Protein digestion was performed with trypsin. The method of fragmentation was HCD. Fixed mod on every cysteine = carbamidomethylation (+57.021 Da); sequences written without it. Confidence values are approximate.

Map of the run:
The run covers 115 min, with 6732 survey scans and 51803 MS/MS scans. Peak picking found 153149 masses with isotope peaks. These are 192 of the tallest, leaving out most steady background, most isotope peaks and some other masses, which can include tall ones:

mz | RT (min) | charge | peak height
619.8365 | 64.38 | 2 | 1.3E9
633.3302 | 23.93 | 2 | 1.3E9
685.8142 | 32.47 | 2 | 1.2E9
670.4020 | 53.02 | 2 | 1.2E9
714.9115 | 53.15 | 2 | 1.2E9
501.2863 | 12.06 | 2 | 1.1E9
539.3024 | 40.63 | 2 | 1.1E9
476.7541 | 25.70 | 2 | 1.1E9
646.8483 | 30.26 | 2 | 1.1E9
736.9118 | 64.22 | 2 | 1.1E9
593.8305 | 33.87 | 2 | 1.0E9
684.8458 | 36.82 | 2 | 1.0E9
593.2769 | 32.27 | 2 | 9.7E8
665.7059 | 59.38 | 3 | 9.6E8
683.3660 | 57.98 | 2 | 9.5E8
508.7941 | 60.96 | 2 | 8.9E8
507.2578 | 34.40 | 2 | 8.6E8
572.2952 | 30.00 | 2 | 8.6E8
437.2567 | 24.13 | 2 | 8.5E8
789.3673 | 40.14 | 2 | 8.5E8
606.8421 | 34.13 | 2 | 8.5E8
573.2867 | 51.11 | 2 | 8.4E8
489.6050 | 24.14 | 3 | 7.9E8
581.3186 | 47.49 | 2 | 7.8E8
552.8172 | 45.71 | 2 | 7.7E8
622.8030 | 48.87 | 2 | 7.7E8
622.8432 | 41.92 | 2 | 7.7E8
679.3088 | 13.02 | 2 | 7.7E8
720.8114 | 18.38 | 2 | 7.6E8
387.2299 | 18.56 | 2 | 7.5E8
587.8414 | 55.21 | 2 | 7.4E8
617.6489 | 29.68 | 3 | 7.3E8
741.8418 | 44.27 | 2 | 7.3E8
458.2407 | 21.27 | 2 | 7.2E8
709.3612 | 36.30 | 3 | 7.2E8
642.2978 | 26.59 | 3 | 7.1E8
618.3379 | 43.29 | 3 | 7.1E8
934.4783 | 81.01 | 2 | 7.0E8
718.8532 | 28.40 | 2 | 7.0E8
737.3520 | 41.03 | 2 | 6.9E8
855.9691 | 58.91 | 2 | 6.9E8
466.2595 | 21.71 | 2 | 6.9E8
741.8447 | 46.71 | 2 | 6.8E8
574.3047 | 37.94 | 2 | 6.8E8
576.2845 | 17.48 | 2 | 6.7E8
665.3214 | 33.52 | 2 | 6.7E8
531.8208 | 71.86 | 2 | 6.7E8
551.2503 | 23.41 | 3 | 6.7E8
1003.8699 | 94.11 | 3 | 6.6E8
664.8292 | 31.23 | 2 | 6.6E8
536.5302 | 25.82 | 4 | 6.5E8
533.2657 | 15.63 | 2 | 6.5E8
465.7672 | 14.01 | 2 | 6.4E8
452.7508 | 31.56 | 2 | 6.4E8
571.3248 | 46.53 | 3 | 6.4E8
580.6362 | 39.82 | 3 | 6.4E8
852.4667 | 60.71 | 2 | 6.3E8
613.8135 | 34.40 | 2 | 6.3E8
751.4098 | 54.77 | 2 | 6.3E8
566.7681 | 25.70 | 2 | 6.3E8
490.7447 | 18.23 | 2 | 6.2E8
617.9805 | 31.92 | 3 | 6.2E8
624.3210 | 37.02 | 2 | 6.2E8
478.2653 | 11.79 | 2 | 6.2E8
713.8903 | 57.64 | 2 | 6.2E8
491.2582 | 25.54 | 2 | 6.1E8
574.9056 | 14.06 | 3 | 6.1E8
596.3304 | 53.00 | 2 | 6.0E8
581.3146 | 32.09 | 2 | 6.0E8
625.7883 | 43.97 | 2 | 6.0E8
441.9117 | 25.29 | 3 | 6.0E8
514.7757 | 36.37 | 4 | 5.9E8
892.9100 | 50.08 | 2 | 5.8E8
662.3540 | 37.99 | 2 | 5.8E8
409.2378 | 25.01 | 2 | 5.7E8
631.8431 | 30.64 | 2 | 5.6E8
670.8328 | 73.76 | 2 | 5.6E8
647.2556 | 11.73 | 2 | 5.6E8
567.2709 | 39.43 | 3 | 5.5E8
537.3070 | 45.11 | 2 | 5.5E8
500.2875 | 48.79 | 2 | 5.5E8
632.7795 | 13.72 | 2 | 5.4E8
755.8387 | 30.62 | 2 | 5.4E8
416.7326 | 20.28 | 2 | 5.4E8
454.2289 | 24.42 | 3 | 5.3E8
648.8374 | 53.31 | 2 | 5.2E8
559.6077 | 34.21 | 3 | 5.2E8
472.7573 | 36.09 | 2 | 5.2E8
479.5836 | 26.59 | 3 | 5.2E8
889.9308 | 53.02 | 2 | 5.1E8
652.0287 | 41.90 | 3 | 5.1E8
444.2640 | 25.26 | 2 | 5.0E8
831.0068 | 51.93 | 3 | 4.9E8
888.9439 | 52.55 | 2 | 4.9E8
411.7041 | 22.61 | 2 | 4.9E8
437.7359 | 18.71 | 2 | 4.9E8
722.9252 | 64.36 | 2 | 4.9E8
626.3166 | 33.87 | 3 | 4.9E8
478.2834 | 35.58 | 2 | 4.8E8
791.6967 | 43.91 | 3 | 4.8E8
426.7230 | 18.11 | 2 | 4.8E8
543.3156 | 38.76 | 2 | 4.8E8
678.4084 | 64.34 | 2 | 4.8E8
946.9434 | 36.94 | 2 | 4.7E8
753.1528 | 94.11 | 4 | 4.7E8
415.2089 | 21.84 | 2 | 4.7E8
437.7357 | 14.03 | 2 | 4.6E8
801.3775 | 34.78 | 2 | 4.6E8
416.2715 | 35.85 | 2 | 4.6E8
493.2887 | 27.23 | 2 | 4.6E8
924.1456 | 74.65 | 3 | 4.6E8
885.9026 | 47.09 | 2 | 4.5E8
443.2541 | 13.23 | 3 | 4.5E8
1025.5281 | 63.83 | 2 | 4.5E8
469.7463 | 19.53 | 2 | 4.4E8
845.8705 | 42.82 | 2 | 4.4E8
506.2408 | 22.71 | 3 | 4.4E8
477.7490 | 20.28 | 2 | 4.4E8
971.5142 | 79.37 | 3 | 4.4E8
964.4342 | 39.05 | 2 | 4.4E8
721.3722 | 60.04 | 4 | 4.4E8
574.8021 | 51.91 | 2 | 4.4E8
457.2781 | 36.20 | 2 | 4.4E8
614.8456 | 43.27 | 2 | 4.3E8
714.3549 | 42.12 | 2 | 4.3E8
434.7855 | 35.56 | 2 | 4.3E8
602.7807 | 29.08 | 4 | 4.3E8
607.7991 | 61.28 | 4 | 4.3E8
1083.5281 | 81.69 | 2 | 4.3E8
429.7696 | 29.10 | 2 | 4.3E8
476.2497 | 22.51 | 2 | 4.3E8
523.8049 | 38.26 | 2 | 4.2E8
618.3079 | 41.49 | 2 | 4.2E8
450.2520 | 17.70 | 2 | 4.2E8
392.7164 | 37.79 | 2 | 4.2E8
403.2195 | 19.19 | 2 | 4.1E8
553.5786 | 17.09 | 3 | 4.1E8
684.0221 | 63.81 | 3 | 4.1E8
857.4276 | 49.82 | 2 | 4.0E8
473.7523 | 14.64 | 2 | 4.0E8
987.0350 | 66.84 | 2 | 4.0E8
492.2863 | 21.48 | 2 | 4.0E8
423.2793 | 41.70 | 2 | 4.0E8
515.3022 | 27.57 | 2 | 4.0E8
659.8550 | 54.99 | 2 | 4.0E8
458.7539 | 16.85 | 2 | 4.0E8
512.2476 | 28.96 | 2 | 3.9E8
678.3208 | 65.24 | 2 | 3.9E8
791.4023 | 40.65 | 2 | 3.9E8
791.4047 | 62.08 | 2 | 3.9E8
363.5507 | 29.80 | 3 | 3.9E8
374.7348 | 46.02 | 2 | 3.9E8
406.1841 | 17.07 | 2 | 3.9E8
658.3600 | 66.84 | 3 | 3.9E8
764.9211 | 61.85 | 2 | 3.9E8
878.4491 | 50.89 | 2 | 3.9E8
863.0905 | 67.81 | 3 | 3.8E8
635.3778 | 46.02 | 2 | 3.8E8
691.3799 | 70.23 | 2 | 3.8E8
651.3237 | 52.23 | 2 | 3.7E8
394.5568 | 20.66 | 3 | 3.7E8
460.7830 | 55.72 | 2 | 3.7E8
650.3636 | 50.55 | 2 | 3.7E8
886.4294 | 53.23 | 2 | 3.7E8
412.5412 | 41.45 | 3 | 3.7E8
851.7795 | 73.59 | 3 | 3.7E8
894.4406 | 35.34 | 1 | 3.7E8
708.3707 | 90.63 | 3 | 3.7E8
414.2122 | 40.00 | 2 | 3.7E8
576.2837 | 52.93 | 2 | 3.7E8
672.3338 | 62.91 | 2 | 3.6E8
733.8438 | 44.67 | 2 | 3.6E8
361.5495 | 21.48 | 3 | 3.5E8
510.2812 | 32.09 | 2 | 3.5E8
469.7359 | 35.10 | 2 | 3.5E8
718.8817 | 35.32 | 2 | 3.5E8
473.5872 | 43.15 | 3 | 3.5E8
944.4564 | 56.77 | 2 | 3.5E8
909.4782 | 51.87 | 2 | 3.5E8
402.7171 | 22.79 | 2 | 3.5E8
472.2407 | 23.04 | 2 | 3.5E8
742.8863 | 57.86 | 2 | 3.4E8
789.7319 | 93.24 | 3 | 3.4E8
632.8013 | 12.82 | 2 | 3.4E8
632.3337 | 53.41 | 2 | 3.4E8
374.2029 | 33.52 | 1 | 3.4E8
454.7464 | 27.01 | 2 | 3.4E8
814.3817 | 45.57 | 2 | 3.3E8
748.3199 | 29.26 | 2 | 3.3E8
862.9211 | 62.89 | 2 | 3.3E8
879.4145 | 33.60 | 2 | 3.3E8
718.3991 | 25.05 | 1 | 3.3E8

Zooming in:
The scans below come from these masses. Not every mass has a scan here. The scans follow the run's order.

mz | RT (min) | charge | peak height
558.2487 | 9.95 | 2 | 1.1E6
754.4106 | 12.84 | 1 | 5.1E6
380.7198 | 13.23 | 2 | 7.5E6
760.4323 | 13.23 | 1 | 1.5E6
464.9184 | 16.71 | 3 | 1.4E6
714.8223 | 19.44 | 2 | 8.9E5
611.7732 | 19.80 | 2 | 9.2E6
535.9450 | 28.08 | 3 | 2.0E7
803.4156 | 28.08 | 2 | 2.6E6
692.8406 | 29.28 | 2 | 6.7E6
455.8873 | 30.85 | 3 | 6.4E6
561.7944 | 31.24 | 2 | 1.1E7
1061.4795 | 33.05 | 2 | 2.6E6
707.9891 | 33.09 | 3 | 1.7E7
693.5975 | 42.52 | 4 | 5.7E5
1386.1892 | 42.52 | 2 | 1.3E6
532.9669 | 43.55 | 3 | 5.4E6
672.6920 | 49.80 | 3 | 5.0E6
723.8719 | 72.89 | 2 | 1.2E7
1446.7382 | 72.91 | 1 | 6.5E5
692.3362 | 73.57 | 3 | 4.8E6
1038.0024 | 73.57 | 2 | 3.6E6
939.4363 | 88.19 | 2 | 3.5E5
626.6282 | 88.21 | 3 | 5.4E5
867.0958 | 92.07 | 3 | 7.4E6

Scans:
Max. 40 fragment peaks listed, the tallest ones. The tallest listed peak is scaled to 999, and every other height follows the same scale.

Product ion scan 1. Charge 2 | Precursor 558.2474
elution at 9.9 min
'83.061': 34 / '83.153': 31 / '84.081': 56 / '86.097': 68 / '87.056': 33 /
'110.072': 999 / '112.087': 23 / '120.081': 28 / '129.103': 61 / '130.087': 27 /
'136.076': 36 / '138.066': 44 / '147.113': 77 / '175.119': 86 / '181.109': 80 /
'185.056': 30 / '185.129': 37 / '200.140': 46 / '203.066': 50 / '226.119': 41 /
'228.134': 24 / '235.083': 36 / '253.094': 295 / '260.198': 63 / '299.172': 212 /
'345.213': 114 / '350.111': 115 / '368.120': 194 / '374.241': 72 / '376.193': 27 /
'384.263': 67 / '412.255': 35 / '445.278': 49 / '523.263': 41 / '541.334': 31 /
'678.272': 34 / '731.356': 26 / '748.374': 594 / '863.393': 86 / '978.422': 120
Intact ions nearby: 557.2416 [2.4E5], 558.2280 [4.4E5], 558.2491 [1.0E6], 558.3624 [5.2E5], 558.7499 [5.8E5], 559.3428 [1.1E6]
Top candidate: HDDPQFNSR (prob. 99%)
Fragment ions: y1 at 175.119, y3 at 376.193, y4 at 523.263, y6 at 748.374, y7 at 863.393, y8 at 978.422, b2 at 253.094, b3 at 368.120, b2-18 at 235.083, b3-18 at 350.111, internal PQ at 226.119, Imm-N at 87.056, Imm-H at 110.072, Imm-R-17 at 112.087, Imm-F at 120.081

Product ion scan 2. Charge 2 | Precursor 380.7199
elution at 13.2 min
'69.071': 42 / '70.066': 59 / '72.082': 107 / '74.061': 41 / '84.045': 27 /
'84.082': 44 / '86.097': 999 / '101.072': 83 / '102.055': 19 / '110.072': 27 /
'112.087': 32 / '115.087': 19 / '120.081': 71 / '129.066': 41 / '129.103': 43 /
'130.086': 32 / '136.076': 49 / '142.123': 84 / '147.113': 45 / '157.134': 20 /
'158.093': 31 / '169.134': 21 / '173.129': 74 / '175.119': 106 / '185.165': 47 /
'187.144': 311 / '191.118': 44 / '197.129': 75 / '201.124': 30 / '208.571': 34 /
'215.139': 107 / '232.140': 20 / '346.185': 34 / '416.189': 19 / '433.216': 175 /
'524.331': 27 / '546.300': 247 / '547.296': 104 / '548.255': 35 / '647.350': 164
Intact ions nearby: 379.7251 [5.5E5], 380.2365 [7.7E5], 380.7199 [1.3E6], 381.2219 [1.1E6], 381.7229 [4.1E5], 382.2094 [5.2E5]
Top candidate: ITLSGNR (prob. 98%)
Fragment ions: y1 at 175.119, y3 at 346.185, y4 at 433.216, y5 at 546.300, y6 at 647.350, b2 at 215.139, y1-17 at 158.093, y4-17 at 416.189, b2-18 at 197.129, a2 at 187.144, internal LS-28 at 173.129, internal LS at 201.124, Imm-T at 74.061, Imm-L/I at 86.097, Imm-R-17 at 112.087

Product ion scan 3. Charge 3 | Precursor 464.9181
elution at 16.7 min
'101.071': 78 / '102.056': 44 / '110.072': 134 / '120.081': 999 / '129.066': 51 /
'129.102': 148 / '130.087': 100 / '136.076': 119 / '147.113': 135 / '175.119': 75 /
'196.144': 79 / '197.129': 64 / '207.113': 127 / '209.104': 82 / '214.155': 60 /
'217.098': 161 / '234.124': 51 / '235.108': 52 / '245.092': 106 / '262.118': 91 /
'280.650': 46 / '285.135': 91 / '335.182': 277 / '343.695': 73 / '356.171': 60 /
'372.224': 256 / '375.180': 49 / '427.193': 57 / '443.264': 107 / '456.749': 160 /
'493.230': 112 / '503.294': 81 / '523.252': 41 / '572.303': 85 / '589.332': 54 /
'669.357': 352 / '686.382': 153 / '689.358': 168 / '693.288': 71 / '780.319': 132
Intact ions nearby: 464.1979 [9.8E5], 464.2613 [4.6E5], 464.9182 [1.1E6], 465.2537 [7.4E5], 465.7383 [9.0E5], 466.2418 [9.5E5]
Top candidate: FHAHLTPSNQLK (prob. 99%)
Fragment ions: y1 at 147.113, y5 at 589.332, y6 at 686.382, y6^2 at 343.695, b2 at 285.135, b3 at 356.171, b4 at 493.230, y1-18 at 129.102, y1-17 at 130.087, y5-17 at 572.303, y6-17 at 669.357, y6-17^2 at 335.182, b6-18 at 689.358, internal HA at 209.104, internal PSNQ at 427.193, Imm-Q at 101.071, Imm-H at 110.072, Imm-F at 120.081

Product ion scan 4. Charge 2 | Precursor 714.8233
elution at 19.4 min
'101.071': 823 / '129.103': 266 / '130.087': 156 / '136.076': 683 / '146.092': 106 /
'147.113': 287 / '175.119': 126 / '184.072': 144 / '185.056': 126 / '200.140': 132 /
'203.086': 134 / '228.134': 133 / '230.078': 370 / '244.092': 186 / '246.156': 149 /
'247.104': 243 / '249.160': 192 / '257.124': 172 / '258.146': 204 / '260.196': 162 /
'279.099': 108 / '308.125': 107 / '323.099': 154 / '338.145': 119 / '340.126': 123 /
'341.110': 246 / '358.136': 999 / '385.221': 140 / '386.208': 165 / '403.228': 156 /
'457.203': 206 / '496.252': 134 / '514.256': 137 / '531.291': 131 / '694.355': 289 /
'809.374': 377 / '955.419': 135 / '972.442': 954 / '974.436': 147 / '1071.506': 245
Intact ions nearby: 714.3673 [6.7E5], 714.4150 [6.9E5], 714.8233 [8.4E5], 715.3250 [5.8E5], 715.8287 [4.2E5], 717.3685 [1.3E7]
Top candidate: NDQVYDYQQQK (prob. 99%)
Fragment ions: y1 at 147.113, y3 at 403.228, y4 at 531.291, y5 at 694.355, y6 at 809.374, y7 at 972.442, y8 at 1071.506, b2 at 230.078, b3 at 358.136, b4 at 457.203, y1-18 at 129.103, y1-17 at 130.087, y2-17 at 258.146, y3-18 at 385.221, y3-17 at 386.208, y4-17 at 514.256, y7-17 at 955.419, b3-18 at 340.126, b3-17 at 341.110, internal QV-28 at 200.140, internal QV at 228.134, internal DQ at 244.092, internal QQ at 257.124, internal YD at 279.099, Imm-Q at 101.071, Imm-Y at 136.076

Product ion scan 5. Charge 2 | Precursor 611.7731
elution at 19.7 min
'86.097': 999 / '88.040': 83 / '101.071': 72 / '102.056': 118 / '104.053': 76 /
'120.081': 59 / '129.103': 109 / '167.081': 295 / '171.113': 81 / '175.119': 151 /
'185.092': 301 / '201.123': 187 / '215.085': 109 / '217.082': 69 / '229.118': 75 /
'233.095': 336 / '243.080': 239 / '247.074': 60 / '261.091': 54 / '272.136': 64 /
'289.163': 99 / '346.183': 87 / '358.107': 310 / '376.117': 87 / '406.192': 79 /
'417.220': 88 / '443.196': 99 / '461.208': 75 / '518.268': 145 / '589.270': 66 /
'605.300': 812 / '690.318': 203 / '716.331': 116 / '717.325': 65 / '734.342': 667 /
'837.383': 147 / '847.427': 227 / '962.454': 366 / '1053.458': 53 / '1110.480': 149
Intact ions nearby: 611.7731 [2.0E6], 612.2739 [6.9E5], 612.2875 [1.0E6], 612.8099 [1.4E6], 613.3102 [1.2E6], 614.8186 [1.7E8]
Top candidate: EMDLESTQNR (prob. 99%)
Fragment ions: y1 at 175.119, y2 at 289.163, y3 at 417.220, y4 at 518.268, y5 at 605.300, y6 at 734.342, y7 at 847.427, y8 at 962.454, b2 at 261.091, b3 at 376.117, y2-17 at 272.136, y6-18 at 716.331, b2-18 at 243.080, b3-18 at 358.107, a1 at 102.056, a2 at 233.095, internal DL-28 at 201.123, internal ES at 217.082, internal DL at 229.118, internal MD at 247.074, Imm-L/I at 86.097, Imm-D at 88.040, Imm-Q at 101.071, Imm-M at 104.053
Probable co-eluting peptide: IGSEFTQDNGR (2+, m/z 612.29): b2 at 171.113, y3 at 346.183, y4 at 461.208, y5 at 589.270, y6 at 690.318, y7 at 837.383, y9 at 1053.458, y10 at 1110.480

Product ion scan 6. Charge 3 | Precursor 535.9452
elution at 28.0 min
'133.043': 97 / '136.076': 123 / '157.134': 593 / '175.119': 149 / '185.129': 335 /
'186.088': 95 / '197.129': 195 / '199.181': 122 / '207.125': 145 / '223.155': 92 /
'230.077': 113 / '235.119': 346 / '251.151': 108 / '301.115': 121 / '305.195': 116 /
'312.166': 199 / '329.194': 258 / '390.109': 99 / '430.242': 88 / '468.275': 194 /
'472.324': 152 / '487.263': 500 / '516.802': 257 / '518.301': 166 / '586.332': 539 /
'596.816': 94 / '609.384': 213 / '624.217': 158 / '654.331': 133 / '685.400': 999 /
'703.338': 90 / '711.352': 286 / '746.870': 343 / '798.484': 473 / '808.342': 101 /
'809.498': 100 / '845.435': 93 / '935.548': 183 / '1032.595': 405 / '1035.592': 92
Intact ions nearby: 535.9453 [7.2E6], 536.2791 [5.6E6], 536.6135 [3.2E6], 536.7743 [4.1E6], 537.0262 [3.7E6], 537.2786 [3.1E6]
Top candidate: LANDCPHIVVGTPGR (prob. 99%)
Fragment ions: y1 at 175.119, y3 at 329.194, y4 at 430.242, y5 at 487.263, y6 at 586.332, y7 at 685.400, y8 at 798.484, y9 at 935.548, y9^2 at 468.275, y10 at 1032.595, y10^2 at 516.802, y11^2 at 596.816, y12^2 at 654.331, y13^2 at 711.352, y14^2 at 746.870, b2 at 185.129, b7 at 808.342, y3-17 at 312.166, a2 at 157.134, internal AN at 186.088, internal PH-28 at 207.125, internal HI-28 at 223.155, internal ND at 230.077, internal PH at 235.119, internal HI at 251.151, internal AND at 301.115, internal NDC at 390.109, Imm-C(cam) at 133.043

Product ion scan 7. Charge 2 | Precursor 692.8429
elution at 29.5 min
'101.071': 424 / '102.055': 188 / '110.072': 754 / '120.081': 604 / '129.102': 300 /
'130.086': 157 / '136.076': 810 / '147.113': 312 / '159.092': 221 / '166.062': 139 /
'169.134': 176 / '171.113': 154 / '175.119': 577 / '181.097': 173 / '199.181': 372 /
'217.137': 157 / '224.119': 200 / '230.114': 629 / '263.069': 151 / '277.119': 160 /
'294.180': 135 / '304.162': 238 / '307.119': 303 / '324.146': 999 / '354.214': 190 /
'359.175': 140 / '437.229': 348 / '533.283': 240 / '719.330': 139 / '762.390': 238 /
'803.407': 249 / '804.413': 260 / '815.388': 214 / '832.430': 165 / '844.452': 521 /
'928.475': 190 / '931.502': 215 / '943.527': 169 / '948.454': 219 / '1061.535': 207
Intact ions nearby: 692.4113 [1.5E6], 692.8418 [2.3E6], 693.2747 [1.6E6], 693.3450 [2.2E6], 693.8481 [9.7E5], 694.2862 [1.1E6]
Top candidate: WHIGEPGVAAHPN (prob. 70%); or something else (prob. 30%)
Fragment ions: y2 at 230.114, y8 at 762.390, y10 at 948.454, y11 at 1061.535, b2 at 324.146, b3 at 437.229, internal PGVAAH at 533.283, Imm-E at 102.055, Imm-H at 110.072, Imm-W at 159.092

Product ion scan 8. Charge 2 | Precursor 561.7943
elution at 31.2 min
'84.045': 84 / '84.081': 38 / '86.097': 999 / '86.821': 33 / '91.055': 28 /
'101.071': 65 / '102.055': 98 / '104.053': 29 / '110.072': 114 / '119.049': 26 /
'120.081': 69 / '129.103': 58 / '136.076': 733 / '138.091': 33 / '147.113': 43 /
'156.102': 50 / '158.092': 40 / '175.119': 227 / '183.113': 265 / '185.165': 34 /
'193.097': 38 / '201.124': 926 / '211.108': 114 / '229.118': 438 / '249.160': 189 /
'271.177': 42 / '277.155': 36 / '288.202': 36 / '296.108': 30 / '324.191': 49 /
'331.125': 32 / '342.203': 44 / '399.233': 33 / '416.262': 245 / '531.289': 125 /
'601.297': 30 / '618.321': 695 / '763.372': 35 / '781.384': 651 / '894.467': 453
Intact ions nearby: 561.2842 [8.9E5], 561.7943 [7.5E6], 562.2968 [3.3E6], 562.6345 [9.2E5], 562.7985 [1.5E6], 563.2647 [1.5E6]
Top candidate: EVLYSDQLR (prob. 99%)
Fragment ions: y1 at 175.119, y2 at 288.202, y3 at 416.262, y4 at 531.289, y5 at 618.321, y6 at 781.384, y7 at 894.467, b2 at 229.118, b3 at 342.203, y1-17 at 158.092, y2-17 at 271.177, y3-17 at 399.233, y5-17 at 601.297, y6-18 at 763.372, b2-18 at 211.108, b3-18 at 324.191, a1 at 102.055, a2 at 201.124, internal LY-28 at 249.160, internal LY at 277.155, internal SDQ at 331.125, Imm-E-18 at 84.045, Imm-L/I at 86.097, Imm-Q at 101.071, Imm-Y at 136.076

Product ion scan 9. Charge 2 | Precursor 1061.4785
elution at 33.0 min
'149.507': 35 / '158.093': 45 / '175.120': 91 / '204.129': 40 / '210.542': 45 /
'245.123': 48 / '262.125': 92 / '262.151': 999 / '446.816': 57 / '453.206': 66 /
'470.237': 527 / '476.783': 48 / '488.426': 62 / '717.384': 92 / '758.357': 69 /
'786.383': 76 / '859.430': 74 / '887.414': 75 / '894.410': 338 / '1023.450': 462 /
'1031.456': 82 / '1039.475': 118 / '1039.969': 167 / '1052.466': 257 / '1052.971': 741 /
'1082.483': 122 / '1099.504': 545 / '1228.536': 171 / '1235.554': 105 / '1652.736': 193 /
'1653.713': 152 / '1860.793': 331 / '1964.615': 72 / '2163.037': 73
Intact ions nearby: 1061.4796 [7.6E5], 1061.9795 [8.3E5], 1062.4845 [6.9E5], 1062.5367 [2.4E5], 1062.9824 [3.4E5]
Top candidate: RPTDSASATPDEPYAWDSR (prob. 90%)
Fragment ions: y1 at 175.120, y2 at 262.151, y7 at 894.410, y8 at 1023.450, y10 at 1235.554, y15 at 1652.736, b4 at 470.237, b8 at 786.383, b9 at 887.414, b11 at 1099.504, b12 at 1228.536, b17 at 1860.793, y1-17 at 158.093, y2-17 at 245.123, b4-17 at 453.206, b11-17 at 1082.483, a9 at 859.430, prec-18^2 at 1052.466, prec-17^2 at 1052.971

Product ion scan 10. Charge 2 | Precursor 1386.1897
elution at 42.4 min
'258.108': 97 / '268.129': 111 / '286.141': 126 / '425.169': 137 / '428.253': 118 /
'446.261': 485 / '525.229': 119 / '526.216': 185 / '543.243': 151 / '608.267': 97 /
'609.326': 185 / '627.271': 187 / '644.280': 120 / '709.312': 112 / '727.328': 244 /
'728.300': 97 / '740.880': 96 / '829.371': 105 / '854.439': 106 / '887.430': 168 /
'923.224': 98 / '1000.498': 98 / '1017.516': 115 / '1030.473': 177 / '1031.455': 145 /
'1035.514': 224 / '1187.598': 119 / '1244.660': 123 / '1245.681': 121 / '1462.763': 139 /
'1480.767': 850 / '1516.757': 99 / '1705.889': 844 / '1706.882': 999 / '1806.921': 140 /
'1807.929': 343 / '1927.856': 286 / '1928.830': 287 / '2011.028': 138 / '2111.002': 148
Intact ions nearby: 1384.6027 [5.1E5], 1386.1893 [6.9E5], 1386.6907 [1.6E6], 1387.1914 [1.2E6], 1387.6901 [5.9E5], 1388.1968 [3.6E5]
Top candidate: QETTTTTTTTPQPPVFQTTTYPTTK (prob. 90%)
Fragment ions: y4 at 446.261, y5 at 609.326, y10 at 1187.598, y13 at 1480.767, y13^2 at 740.880, y15 at 1705.889, y16 at 1806.921, b2 at 258.108, y4-18 at 428.253, y13-18 at 1462.763, b5-18 at 543.243, b6-18 at 644.280, y15 13C at 1706.882

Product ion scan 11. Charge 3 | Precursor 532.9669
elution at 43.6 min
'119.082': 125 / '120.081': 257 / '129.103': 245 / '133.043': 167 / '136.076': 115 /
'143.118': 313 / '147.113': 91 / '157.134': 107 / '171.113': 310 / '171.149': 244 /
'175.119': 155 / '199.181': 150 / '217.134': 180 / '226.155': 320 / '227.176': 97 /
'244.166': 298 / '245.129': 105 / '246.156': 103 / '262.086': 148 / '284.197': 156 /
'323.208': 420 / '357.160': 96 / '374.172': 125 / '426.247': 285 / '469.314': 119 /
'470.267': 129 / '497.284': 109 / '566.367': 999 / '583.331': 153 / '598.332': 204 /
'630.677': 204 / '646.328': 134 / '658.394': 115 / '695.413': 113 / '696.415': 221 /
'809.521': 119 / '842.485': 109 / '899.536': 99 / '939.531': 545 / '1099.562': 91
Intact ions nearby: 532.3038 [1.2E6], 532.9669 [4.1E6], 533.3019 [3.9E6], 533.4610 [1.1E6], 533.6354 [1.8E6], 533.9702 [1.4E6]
Top candidate: VAILTCPFEPPKPK (prob. 99%)
Fragment ions: y1 at 147.113, y2 at 244.166, y4 at 469.314, y5 at 566.367, y6 at 695.413, y7 at 842.485, y8 at 939.531, y8^2 at 470.267, y9 at 1099.562, b2 at 171.113, b3 at 284.197, y1-18 at 129.103, a2 at 143.118, internal IL-28 at 199.181, internal PF-28 at 217.134, internal IL at 227.176, internal PF at 245.129, internal TC at 262.086, internal PPK at 323.208, internal PFE at 374.172, Imm-F at 120.081, Imm-C(cam) at 133.043
Probable co-eluting peptide: KPVVSFIAGVTAPPGR (3+, m/z 532.65): y1 at 175.119, b2 at 226.155, y4 at 426.247, y5 at 497.284, y6 at 598.332, b6 at 658.394, b9 at 899.536

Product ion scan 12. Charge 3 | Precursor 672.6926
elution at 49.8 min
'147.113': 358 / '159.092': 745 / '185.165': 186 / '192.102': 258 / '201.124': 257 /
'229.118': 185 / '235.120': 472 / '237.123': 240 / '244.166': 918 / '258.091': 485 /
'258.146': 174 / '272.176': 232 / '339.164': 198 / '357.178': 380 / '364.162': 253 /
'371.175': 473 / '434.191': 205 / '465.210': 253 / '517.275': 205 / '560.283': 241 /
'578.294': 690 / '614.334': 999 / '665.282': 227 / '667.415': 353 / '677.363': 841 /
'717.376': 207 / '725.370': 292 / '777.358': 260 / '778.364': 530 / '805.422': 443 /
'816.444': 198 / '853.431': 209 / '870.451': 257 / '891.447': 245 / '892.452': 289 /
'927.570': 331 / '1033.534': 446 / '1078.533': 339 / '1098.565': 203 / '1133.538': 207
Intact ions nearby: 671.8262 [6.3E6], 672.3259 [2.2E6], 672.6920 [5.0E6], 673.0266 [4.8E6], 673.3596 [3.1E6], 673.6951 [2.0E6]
Top candidate: PHETLVQLDLQQPCIPK (prob. 99%)
Fragment ions: y1 at 147.113, y2 at 244.166, y5 at 614.334, y7 at 870.451, y9 at 1098.565, b2 at 235.120, b3 at 364.162, b4 at 465.210, b5 at 578.294, b6 at 677.363, b7 at 805.422, b9 at 1033.534, y6-17 at 725.370, y7-17 at 853.431, b5-18 at 560.283, internal LD-28 at 201.124, internal LD at 229.118, internal PC at 258.091, internal QLD at 357.178, internal PCI at 371.175

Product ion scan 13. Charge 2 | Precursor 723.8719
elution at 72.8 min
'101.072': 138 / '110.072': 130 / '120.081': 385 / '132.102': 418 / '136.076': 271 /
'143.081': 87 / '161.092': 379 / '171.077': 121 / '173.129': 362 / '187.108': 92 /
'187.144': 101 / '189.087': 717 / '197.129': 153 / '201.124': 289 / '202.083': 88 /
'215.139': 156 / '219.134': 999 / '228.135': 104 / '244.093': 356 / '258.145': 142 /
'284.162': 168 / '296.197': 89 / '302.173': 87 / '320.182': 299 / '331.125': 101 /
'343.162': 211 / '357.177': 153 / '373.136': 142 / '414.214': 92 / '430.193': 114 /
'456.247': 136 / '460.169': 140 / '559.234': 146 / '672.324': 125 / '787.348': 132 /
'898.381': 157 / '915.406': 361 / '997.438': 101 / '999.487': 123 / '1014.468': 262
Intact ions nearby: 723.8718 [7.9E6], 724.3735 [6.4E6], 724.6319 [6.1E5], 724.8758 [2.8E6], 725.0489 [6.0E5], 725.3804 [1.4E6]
Top candidate: VSNEELDQVITSL (prob. 99%)
Fragment ions: y1 at 132.102, y2 at 219.134, y3 at 320.182, b2 at 187.108, b4 at 430.193, b5 at 559.234, b6 at 672.324, b7 at 787.348, b8 at 915.406, b9 at 1014.468, y2-18 at 201.124, y3-18 at 302.173, b8-17 at 898.381, internal TS-28 at 161.092, internal TS-18 at 171.077, internal IT-28 at 187.144, internal TS at 189.087, internal IT-18 at 197.129, internal SN at 202.083, internal IT at 215.139, internal QV at 228.135, internal NE at 244.093, internal SNE at 331.125, internal DQV at 343.162, internal LDQ at 357.177, internal NEE at 373.136, internal LDQV at 456.247, internal SNEE at 460.169, Imm-Q at 101.072

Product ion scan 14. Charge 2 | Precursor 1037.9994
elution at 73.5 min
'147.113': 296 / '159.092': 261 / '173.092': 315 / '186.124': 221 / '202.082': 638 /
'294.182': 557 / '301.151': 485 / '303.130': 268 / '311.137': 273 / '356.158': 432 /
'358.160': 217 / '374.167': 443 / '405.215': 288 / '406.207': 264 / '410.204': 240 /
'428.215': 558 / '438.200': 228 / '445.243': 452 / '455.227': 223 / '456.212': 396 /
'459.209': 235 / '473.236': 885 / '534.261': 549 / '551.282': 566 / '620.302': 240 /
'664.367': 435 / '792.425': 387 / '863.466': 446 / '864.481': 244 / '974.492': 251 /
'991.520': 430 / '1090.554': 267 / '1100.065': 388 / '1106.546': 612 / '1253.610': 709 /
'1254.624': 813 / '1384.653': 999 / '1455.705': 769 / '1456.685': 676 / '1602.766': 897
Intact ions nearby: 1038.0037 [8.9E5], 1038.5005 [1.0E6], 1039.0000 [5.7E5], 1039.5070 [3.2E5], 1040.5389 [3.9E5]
Top candidate: ATSNVFAMFDQAQIQEFK (prob. 99%)
Fragment ions: y1 at 147.113, y2 at 294.182, y4 at 551.282, y5 at 664.367, y6 at 792.425, y7 at 863.466, y8 at 991.520, y9 at 1106.546, y10 at 1253.610, y11 at 1384.653, y12 at 1455.705, y13 at 1602.766, b2 at 173.092, b4 at 374.167, b5 at 473.236, b6 at 620.302, y3-18 at 405.215, y4-17 at 534.261, y8-17 at 974.492, b4-18 at 356.158, b5-18 at 455.227, b5-17 at 456.212, a5 at 445.243, internal SN at 202.082, internal SNV at 301.151, internal TSN at 303.130, y10 13C at 1254.624

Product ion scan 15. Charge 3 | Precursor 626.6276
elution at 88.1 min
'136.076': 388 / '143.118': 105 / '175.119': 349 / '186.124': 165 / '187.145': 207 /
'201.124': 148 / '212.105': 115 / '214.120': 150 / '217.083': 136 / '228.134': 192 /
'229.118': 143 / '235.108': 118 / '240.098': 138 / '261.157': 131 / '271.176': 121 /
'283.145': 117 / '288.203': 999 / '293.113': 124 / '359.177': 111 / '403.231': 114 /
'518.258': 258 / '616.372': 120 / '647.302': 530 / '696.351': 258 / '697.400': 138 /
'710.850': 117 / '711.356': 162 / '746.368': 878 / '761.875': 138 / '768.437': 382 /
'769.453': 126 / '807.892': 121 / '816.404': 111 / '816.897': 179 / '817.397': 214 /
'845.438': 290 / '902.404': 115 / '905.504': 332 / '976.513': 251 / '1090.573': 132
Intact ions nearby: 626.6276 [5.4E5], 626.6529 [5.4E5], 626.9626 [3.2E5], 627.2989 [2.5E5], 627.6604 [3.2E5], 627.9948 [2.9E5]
Top candidate: LDFYEYAMVVEDDLR (prob. 99%)
Fragment ions: y1 at 175.119, y2 at 288.203, y3 at 403.231, y4 at 518.258, y5 at 647.302, y6 at 746.368, y7 at 845.438, b2 at 229.118, y2-17 at 271.176, a2 at 201.124, internal YA at 235.108, internal YE at 293.113, Imm-Y at 136.076

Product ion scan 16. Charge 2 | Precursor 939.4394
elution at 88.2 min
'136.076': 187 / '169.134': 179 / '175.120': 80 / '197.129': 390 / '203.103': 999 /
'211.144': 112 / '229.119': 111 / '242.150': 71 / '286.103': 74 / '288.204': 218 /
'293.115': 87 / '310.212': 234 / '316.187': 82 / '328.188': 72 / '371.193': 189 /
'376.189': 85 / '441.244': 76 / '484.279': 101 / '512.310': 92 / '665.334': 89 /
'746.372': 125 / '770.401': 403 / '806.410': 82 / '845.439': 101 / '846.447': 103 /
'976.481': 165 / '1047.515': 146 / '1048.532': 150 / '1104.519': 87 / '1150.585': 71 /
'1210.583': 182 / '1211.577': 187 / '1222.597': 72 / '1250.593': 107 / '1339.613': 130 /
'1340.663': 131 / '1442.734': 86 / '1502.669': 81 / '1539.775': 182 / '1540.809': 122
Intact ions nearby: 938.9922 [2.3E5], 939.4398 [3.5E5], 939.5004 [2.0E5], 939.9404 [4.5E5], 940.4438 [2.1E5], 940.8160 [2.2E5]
Same neutral mass as scan 15, at another charge and at about the same time. The peaks in common include that scan's b2, y1, y2, y6 and y7.
Top candidate: LDFYEYAMVVEDDLR (prob. 99%)
Fragment ions: y1 at 175.120, y2 at 288.204, y6 at 746.372, y7 at 845.439, y8 at 976.481, y9 at 1047.515, y10 at 1210.583, y11 at 1339.613, b2 at 229.119, b3 at 376.189, internal VVE at 328.188, Imm-Y at 136.076, y7 13C at 846.447, y10 13C at 1211.577

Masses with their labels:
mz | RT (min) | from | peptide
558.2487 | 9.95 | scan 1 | HDDPQFNSR
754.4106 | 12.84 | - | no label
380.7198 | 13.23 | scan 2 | ITLSGNR
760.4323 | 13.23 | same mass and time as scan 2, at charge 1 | ITLSGNR
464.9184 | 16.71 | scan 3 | FHAHLTPSNQLK
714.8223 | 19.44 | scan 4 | NDQVYDYQQQK
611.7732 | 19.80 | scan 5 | EMDLESTQNR
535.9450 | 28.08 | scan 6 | LANDCPHIVVGTPGR
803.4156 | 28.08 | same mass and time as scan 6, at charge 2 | LANDCPHIVVGTPGR
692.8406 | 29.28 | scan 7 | WHIGEPGVAAHPN (uncertain)
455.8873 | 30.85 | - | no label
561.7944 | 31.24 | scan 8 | EVLYSDQLR
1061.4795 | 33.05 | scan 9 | RPTDSASATPDEPYAWDSR
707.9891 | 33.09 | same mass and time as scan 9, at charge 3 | RPTDSASATPDEPYAWDSR
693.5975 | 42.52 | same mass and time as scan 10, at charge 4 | QETTTTTTTTPQPPVFQTTTYPTTK
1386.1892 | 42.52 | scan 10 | QETTTTTTTTPQPPVFQTTTYPTTK
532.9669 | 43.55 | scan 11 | VAILTCPFEPPKPK
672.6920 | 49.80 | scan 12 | PHETLVQLDLQQPCIPK
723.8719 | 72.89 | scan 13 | VSNEELDQVITSL
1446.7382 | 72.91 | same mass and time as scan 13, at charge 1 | VSNEELDQVITSL
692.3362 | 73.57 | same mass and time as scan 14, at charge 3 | ATSNVFAMFDQAQIQEFK
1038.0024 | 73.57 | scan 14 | ATSNVFAMFDQAQIQEFK
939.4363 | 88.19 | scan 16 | LDFYEYAMVVEDDLR
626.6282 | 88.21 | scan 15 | LDFYEYAMVVEDDLR
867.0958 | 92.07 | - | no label